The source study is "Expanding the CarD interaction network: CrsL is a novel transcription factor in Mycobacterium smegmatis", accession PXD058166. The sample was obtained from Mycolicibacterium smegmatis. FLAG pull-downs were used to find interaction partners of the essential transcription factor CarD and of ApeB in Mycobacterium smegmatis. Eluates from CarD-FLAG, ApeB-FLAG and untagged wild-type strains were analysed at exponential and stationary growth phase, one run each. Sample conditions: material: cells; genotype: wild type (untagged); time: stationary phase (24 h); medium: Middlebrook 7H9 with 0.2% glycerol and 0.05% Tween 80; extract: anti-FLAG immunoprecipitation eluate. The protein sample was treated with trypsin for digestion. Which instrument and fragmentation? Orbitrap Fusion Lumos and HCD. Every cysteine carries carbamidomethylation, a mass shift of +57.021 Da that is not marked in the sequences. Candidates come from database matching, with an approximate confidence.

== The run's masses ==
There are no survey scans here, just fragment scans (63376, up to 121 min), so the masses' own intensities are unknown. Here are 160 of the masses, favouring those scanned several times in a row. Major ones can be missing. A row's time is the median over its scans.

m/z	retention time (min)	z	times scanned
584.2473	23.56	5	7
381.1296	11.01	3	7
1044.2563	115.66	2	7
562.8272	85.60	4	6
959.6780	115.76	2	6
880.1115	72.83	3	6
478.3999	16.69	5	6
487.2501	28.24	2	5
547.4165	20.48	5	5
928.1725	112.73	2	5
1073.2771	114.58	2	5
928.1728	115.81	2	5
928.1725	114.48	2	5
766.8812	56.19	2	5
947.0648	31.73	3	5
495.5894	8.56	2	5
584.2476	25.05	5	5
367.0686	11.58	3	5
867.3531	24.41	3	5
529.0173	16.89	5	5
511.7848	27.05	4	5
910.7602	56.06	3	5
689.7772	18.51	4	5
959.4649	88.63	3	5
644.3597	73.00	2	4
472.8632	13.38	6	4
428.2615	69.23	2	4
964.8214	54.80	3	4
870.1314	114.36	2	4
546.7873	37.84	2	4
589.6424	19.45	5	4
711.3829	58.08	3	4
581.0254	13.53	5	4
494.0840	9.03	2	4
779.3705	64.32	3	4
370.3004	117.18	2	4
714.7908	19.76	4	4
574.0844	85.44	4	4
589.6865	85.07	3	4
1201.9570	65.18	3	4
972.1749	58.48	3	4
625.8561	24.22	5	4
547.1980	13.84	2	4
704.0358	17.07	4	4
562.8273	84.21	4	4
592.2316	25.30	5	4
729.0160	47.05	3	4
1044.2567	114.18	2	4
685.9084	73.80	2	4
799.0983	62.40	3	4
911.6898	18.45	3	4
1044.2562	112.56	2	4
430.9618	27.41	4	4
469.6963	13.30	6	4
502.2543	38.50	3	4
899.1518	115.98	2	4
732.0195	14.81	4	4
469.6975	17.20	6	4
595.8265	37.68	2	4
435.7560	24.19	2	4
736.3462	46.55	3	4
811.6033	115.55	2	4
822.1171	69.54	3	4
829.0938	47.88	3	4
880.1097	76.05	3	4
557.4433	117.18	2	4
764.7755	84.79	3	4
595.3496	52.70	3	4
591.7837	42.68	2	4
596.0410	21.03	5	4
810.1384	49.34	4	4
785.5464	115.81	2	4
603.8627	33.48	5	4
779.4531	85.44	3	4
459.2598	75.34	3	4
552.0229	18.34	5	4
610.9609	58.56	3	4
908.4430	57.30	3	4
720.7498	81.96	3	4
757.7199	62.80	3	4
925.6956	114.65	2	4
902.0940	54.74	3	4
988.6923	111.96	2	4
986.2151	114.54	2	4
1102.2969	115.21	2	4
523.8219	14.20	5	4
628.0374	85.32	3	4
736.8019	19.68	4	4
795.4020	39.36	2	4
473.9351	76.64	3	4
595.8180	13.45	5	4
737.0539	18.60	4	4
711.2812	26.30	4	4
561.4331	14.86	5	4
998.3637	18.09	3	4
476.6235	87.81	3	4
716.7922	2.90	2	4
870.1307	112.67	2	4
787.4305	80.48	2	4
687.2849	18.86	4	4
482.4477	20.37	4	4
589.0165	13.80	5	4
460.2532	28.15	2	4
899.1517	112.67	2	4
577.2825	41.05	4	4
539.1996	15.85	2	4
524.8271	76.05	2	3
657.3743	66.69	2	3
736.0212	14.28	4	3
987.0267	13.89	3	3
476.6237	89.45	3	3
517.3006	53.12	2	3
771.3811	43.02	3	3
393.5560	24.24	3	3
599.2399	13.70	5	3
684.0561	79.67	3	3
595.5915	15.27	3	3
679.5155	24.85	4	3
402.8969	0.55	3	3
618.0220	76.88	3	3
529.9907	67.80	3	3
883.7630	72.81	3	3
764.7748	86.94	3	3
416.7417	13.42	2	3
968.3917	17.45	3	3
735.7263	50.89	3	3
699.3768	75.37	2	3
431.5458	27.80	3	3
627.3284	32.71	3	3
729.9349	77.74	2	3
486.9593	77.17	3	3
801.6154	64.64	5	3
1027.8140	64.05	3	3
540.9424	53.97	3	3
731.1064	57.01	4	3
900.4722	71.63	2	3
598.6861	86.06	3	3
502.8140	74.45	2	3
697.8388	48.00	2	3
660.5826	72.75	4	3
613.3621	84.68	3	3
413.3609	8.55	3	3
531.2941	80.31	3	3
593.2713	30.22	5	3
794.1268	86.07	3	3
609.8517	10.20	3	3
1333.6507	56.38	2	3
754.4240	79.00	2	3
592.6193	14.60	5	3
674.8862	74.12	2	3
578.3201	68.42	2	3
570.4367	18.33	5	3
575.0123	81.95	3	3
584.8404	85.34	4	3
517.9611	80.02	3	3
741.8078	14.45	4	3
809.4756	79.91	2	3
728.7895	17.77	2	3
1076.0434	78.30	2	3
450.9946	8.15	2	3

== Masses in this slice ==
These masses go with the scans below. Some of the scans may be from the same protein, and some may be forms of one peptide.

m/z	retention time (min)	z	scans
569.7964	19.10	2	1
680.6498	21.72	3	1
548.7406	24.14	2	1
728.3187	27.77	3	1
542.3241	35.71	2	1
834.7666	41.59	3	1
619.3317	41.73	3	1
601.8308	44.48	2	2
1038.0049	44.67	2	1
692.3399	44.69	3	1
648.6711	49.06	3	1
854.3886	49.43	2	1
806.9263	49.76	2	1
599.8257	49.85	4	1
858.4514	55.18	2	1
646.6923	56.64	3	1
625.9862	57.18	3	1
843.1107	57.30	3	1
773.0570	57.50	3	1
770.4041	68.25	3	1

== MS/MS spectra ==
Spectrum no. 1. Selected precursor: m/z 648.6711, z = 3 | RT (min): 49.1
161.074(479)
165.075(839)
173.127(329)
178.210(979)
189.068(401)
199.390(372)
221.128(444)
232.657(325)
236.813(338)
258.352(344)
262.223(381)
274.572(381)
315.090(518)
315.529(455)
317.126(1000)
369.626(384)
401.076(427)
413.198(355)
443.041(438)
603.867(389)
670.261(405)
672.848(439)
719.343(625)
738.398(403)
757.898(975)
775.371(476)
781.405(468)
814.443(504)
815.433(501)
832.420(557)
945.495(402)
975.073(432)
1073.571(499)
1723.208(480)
Best match: GMQIGLDGVQLLGGHGYTK (90%)
Ions assigned: 719.343 (y7+), 832.420 (y8+), 1073.571 (y10+), 672.848 (y13++), 757.898 (y15++), 814.443 (y16++), 189.068 (b2+), 317.126 (b3+), 161.074 (a2+)

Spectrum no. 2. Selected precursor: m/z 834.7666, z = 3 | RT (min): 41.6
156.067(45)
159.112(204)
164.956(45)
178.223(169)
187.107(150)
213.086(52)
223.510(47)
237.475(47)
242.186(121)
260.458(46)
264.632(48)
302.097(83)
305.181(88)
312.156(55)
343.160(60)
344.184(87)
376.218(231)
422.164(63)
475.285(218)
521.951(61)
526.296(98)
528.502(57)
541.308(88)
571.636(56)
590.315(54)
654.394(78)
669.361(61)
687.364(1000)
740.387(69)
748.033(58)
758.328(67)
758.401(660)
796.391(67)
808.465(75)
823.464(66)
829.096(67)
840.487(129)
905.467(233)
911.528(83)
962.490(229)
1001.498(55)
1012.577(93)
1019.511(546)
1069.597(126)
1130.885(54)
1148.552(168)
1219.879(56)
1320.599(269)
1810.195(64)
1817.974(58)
Best match: SVLKNQGLATGLGDEGGFAPDVAGTK (99%)
Ions assigned: 305.181 (y3+), 376.218 (y4+), 475.285 (y5+), 590.315 (y6+), 687.364 (y7+), 344.184 (y7++), 758.401 (y8+), 905.467 (y9+), 962.490 (y10+), 1019.511 (y11+), 1148.552 (y12+), 1320.599 (y14+), 187.107 (b2+), 840.487 (b8+), 911.528 (b9+), 1012.577 (b10+), 1069.597 (b11+), 669.361 (y7-H2O+), 740.387 (y8-H2O+), 1001.498 (y11-H2O+), 823.464 (b8-NH3+), 526.296 (b11-H2O++), 159.112 (a2+), 829.096 (precursor-NH3+++), 213.086 (int(PD)), 242.186 (int(LK)), 302.097 (int(GDE)), 312.156 (int(PDV)), 343.160 (int(GLGD))

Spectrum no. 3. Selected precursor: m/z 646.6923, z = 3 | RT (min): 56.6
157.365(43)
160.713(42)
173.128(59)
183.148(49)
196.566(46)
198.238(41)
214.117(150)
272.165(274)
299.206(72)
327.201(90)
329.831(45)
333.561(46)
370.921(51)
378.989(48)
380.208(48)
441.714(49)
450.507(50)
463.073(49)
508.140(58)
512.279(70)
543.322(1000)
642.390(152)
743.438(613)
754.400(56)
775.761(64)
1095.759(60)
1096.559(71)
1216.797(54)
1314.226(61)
Best match: AAALGQIELDNVTVPLSAR (90%)
Ions assigned: 543.322 (y5+), 272.165 (y5++), 642.390 (y6+), 743.438 (y7+), 214.117 (b3+), 327.201 (b4+), 512.279 (b6+), 754.400 (b8+), 1096.559 (b11+), 299.206 (a4+)

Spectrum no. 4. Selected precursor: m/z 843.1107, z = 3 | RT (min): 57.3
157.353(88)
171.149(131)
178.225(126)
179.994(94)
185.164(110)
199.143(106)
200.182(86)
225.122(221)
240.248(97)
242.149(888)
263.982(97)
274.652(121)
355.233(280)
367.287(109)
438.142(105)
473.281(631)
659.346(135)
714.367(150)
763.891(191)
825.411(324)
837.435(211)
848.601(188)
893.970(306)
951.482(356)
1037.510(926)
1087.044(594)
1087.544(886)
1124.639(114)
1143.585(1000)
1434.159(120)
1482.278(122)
Best match: IQLVGDDLFVTNPERLEDGIQR (90%)
Ions assigned: 473.281 (y4+), 714.367 (y12++), 763.891 (y13++), 837.435 (y14++), 893.970 (y15++), 951.482 (y16++), 1037.510 (y18++), 1087.044 (y19++), 1143.585 (y20++), 242.149 (b2+), 355.233 (b3+), 225.122 (b2-NH3+), 1087.544 (y19++ 13C)

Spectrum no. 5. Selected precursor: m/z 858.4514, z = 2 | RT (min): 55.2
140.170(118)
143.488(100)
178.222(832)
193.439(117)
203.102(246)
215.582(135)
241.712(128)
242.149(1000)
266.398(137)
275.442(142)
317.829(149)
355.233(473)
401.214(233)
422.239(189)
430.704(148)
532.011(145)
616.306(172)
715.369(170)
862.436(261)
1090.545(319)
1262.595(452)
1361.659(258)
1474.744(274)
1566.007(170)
Best match: IQLVGDDLFVTNPER (99%)
Ions assigned: 401.214 (y3+), 616.306 (y5+), 715.369 (y6+), 862.436 (y7+), 1090.545 (y9+), 1262.595 (y11+), 1361.659 (y12+), 1474.744 (y13+), 242.149 (b2+), 355.233 (b3+)

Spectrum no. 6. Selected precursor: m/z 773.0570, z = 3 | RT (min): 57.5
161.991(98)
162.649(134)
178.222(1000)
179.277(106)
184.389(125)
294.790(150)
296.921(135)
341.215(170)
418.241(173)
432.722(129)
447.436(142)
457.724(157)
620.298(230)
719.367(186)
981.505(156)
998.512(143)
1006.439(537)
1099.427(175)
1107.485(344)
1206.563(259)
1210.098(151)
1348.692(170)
Best match: QLVGDGLVDTIVTGDDVSDTAAR (90%)
Ions assigned: 418.241 (y4+), 620.298 (y6+), 719.367 (y7+), 1006.439 (y10+), 1107.485 (y11+), 1206.563 (y12+), 341.215 (b3+), 998.512 (b10+)

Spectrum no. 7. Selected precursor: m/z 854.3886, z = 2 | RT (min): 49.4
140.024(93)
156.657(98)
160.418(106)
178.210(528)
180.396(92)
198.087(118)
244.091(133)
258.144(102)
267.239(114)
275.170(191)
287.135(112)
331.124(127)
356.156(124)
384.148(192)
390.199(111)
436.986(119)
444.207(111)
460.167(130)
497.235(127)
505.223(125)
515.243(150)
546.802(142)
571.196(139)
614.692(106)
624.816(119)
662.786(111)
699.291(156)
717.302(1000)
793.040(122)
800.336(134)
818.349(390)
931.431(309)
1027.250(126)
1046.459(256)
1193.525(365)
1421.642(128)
Best match: ASGADLFDLTPDDDQK (99%)
Ions assigned: 275.170 (y2+), 390.199 (y3+), 505.223 (y4+), 717.302 (y6+), 818.349 (y7+), 931.431 (y8+), 1046.459 (y9+), 1193.525 (y10+), 1421.642 (y12+), 287.135 (b4+), 515.243 (b6+), 258.144 (y2-NH3+), 699.291 (y6-H2O+), 800.336 (y7-H2O+), 198.087 (b3-H2O+), 384.148 (b5-H2O+), 497.235 (b6-H2O+), 244.091 (int(DQ)), 331.124 (int(SGAD)), 571.196 (int(PDDDQ))

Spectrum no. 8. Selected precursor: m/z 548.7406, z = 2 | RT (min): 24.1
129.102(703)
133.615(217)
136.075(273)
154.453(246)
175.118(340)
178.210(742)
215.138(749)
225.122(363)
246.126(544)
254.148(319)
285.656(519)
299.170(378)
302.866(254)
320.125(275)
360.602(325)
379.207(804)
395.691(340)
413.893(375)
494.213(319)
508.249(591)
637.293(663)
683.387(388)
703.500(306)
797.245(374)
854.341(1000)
Best match: unassigned

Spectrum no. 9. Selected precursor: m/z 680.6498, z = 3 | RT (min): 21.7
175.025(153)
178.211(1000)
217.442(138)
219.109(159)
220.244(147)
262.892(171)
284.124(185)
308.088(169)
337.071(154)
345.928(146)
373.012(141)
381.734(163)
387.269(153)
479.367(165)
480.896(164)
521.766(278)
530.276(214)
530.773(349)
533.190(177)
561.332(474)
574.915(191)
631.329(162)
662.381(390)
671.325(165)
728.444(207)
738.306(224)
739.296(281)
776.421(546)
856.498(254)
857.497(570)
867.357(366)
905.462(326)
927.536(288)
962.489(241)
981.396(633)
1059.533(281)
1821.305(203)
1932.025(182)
Best match: [Acetyl]-SDQHTQQNPGENTSSLVR (99%)
Ions assigned: 387.269 (y3+), 561.332 (y5+), 662.381 (y6+), 776.421 (y7+), 905.462 (y8+), 962.489 (y9+), 1059.533 (y10+), 530.276 (y10++), 739.296 (b6+), 867.357 (b7+), 981.396 (b8+), 521.766 (y10-NH3++), 284.124 (int(PGE))

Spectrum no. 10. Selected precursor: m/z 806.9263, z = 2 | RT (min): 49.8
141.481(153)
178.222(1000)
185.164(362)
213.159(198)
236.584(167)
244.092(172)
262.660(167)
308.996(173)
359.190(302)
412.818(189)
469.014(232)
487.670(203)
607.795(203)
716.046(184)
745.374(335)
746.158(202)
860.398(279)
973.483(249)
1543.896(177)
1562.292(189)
Best match: LVDQALLDLDGTPDK (90%)
Ions assigned: 359.190 (y3+), 745.374 (y7+), 860.398 (y8+), 973.483 (y9+), 213.159 (b2+), 185.164 (a2+)

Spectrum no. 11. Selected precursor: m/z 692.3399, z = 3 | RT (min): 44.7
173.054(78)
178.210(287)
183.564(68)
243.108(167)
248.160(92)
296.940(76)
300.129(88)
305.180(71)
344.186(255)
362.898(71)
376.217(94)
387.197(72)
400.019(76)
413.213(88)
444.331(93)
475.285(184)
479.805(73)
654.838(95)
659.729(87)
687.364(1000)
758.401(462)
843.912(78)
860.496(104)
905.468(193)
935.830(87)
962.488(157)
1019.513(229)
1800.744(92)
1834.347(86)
Compared with scan 2, the neutral mass is about 427.28 Da lighter. The peaks in common include that scan's y4+, y5+, y7+, y7++, y8+, y9+, y10+ and y11+. Shifted by that mass: scan 2's b8+ to 413.213 (b4+ here).
Best match: NQGLATGLGDEGGFAPDVAGTK (99%)
Ions assigned: 248.160 (y2+), 305.180 (y3+), 376.217 (y4+), 475.285 (y5+), 687.364 (y7+), 344.186 (y7++), 758.401 (y8+), 905.468 (y9+), 962.488 (y10+), 1019.513 (y11+), 243.108 (b2+), 300.129 (b3+), 413.213 (b4+), 173.054 (int(GD))

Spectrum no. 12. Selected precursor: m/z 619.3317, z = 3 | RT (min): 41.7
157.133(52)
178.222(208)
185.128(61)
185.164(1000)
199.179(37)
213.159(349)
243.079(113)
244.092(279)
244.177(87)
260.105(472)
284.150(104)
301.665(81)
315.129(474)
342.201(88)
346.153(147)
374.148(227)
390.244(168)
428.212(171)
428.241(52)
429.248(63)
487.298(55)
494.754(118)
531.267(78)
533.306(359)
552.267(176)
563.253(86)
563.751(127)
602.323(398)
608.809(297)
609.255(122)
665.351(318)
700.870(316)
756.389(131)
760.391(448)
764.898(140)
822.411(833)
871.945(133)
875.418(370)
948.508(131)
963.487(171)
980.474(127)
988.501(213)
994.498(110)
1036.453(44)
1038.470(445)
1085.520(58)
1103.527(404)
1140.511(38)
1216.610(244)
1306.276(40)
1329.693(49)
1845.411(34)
Compared with scan 10, the neutral mass is about 243.14 Da heavier. The peaks in common include that scan's b2+. Shifted by that mass: that scan's y3+ to 602.323 (y5+ here), y7+ to 988.501 (y9+ here), y8+ to 1103.527 (y10+ here), y9+ to 1216.610 (y11+ here).
Best match: LVDQALLDLDGTPDKSR (99%)
Ions assigned: 390.244 (y3+), 602.323 (y5+), 301.665 (y5++), 760.391 (y7+), 875.418 (y8+), 988.501 (y9+), 494.754 (y9++), 1103.527 (y10+), 552.267 (y10++), 1216.610 (y11+), 608.809 (y11++), 1329.693 (y12+), 665.351 (y12++), 700.870 (y13++), 764.898 (y14++), 822.411 (y15++), 871.945 (y16++), 213.159 (b2+), 1085.520 (y10-H2O+), 756.389 (y14-NH3++), 185.164 (a2+), 157.133 (int(AL-CO)), 185.128 (int(AL)), 244.092 (int(DQ)), 315.129 (int(DQA)), 342.201 (int(LLD)), 428.212 (int(DQAL))

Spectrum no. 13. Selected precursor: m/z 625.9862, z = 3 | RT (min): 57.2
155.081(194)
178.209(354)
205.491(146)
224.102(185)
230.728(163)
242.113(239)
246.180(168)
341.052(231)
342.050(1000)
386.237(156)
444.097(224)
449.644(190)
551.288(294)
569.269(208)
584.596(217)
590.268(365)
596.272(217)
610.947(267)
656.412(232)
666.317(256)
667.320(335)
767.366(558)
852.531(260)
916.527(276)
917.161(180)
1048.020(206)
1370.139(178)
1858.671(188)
Best match: GNPTVEVEVALTDGTFAR (60%)
Ions assigned: 551.288 (y5+), 666.317 (y6+), 767.366 (y7+)

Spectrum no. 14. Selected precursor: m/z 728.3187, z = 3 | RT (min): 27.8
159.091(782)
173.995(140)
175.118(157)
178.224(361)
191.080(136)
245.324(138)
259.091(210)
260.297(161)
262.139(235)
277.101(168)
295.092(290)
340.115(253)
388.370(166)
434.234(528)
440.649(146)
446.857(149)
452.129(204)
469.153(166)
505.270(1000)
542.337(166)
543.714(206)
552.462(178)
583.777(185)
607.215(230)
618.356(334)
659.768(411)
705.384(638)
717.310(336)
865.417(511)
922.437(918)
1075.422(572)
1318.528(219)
Best match: TREGTGDADGDWGCSIASTAR (90%)
Ions assigned: 175.118 (y1+), 434.234 (y4+), 505.270 (y5+), 618.356 (y6+), 705.384 (y7+), 865.417 (y8+), 922.437 (y9+), 717.310 (b7+), 1075.422 (b11+), 1318.528 (b13+), 659.768 (b13++), 159.091 (Imm-W)

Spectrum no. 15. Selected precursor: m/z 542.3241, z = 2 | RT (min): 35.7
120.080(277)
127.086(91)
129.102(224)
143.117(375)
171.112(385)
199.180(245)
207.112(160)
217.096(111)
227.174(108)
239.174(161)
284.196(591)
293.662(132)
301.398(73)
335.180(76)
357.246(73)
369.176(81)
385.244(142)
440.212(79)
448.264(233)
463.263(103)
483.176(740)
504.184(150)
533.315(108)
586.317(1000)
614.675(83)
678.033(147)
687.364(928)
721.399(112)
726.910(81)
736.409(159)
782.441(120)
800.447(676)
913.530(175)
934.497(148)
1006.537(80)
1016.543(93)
Best match: GLLLTPAEAAK (90%)
Ions assigned: 586.317 (y6+), 293.662 (y6++), 687.364 (y7+), 800.447 (y8+), 913.530 (y9+), 171.112 (b2+), 284.196 (b3+), 129.102 (y1-H2O+), 335.180 (y7-H2O++), 782.441 (y8-H2O+), 448.264 (y9-H2O++), 143.117 (a2+), 533.315 (precursor-H2O++), 199.180 (int(LL-CO)), 227.174 (int(LL)), 369.176 (int(PAEA)), 440.212 (int(PAEAA))

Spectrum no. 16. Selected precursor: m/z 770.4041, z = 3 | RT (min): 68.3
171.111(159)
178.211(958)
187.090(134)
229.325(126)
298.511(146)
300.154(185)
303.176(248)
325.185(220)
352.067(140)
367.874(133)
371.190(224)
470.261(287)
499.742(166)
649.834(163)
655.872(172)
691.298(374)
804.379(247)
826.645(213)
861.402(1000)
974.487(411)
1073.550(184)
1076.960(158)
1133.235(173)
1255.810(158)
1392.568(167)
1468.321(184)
Best match: AVEAVLDEIAPQVIGLSADDQR (99%)
Ions assigned: 303.176 (y2+), 691.298 (y6+), 804.379 (y7+), 861.402 (y8+), 974.487 (y9+), 1073.550 (y10+), 649.834 (y12++), 171.111 (b2+), 300.154 (b3+), 371.190 (b4+), 470.261 (b5+), 325.185 (int(PQV))

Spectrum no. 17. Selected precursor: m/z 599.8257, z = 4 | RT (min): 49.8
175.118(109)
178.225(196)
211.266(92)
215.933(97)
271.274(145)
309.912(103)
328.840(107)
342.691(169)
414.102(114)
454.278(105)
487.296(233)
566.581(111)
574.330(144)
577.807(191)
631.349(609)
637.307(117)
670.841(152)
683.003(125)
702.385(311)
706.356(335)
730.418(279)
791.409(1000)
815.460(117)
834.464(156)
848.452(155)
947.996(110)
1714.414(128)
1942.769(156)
Best match: HALWELGVAPHEALGIAGSGAALR (90%)
Ions assigned: 175.118 (y1+), 487.296 (y5+), 574.330 (y6+), 631.349 (y7+), 702.385 (y8+), 637.307 (b5+), 670.841 (b12++), 706.356 (b13++), 791.409 (b15++), 342.691 (y8-H2O++)

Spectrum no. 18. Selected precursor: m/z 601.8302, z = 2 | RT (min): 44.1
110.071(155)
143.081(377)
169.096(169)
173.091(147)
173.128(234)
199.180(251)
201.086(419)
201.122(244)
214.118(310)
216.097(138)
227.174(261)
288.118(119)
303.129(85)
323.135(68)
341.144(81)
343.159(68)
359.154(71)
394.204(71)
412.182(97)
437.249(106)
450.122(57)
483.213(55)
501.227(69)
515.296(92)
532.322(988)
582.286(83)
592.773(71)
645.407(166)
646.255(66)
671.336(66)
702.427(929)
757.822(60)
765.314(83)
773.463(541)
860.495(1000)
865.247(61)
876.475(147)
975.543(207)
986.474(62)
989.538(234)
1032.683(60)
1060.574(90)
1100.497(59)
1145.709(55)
Best match: AAAESAGLPLFR (99%)
Ions assigned: 532.322 (y4+), 645.407 (y5+), 702.427 (y6+), 773.463 (y7+), 860.495 (y8+), 989.538 (y9+), 1060.574 (y10+), 143.081 (b2+), 214.118 (b3+), 343.159 (b4+), 501.227 (b6+), 671.336 (b8+), 515.296 (y4-NH3+), 412.182 (b5-H2O+), 483.213 (b6-H2O+), 173.091 (int(AE-CO)), 201.086 (int(AE)), 216.097 (int(SAG)), 288.118 (int(AES)), 359.154 (int(AAES))

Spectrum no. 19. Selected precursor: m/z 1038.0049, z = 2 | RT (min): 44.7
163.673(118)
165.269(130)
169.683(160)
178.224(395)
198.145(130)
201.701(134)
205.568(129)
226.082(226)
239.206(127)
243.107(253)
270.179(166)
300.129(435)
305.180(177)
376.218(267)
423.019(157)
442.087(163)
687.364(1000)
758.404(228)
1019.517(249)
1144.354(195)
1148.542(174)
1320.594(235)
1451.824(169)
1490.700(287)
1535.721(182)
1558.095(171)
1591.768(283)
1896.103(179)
Same neutral mass as scan 11, at another charge and at about the same time. Recurring here: that scan's b2+, b3+, y3+, y4+, y7+, y8+ and y11+.
Best match: NQGLATGLGDEGGFAPDVAGTK (99%)
Ions assigned: 305.180 (y3+), 376.218 (y4+), 687.364 (y7+), 758.404 (y8+), 1019.517 (y11+), 1148.542 (y12+), 1320.594 (y14+), 1490.700 (y16+), 1591.768 (y17+), 243.107 (b2+), 300.129 (b3+), 226.082 (b2-NH3+)

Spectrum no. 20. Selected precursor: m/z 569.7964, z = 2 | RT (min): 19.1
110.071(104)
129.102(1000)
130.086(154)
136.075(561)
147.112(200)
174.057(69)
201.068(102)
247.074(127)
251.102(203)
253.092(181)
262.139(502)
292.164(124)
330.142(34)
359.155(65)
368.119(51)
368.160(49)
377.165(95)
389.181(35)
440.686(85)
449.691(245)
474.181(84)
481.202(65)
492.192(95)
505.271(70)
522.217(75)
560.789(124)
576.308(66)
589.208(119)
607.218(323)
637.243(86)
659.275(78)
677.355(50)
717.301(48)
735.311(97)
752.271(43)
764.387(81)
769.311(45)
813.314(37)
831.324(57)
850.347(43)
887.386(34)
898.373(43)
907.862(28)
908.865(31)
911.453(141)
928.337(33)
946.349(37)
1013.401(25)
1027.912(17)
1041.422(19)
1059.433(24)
Best match: QVFSTAGATTR (90%)
Ions assigned: 505.271 (y5+), 576.308 (y6+), 677.355 (y7+), 764.387 (y8+), 911.453 (y9+), 560.789 (precursor-H2O++)

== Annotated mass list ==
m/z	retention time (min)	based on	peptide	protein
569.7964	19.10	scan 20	QVFSTAGATTR	fadE24
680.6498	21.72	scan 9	[Acetyl]-SDQHTQQNPGENTSSLVR	Branched-chain amino acid ABC transporter, permease protein (A0QXC2)
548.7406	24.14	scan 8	unlabelled	-
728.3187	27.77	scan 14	TREGTGDADGDWGCSIASTAR	PknH-like extracellular domain-containing protein (I7G5L3)
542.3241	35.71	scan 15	GLLLTPAEAAK	PknH-like extracellular domain-containing protein (I7G5L3)
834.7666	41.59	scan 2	SVLKNQGLATGLGDEGGFAPDVAGTK	eno
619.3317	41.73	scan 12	LVDQALLDLDGTPDKSR	eno
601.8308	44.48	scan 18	AAAESAGLPLFR	eno
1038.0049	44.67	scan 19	NQGLATGLGDEGGFAPDVAGTK	eno
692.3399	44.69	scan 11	NQGLATGLGDEGGFAPDVAGTK	eno
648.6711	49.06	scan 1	GMQIGLDGVQLLGGHGYTK	fadE24
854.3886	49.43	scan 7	ASGADLFDLTPDDDQK	fadE24
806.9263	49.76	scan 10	LVDQALLDLDGTPDK	eno
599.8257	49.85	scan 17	HALWELGVAPHEALGIAGSGAALR	HAD-superfamily protein hydrolase subfamily protein IA, variant 3, putative (A0QSI9)
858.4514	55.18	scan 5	IQLVGDDLFVTNPER	eno
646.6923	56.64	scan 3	AAALGQIELDNVTVPLSAR	fadE24
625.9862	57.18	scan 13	GNPTVEVEVALTDGTFAR (uncertain)	eno, if the peptide is right
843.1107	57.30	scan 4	IQLVGDDLFVTNPERLEDGIQR	eno
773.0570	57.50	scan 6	QLVGDGLVDTIVTGDDVSDTAAR	HAD-superfamily protein hydrolase subfamily protein IA, variant 3, putative (A0QSI9)
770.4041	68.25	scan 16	AVEAVLDEIAPQVIGLSADDQR	eno

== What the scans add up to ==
- Scans 1, 3, 7 and 20: 4 peptides of Acyl-CoA dehydrogenase (fadE24, I7FZC5). These scans cover residues 69-79, 96-111, 303-321 and 424-442 of its 465 residues.
- Scans 2, 4, 5, 10, 11, 12, 16, 18 and 19: 8 peptides of Enolase (eno, A0R3B8). These scans cover residues 66-104, 120-131, 190-215 and 305-326 of its 427 residues. Scan 13 may belong here too.
- Scans 6 and 17: 2 peptides of HAD-superfamily protein hydrolase subfamily protein IA, variant 3, putative (MSMEG_1495, A0QSI9). These scans cover residues 166-188 and 194-217 of its 274 residues.
- Scans 14 and 15: 2 peptides of PknH-like extracellular domain-containing protein (MSMEI_4483, I7G5L3). These scans cover residues 155-165 and 295-315 of its 348 residues.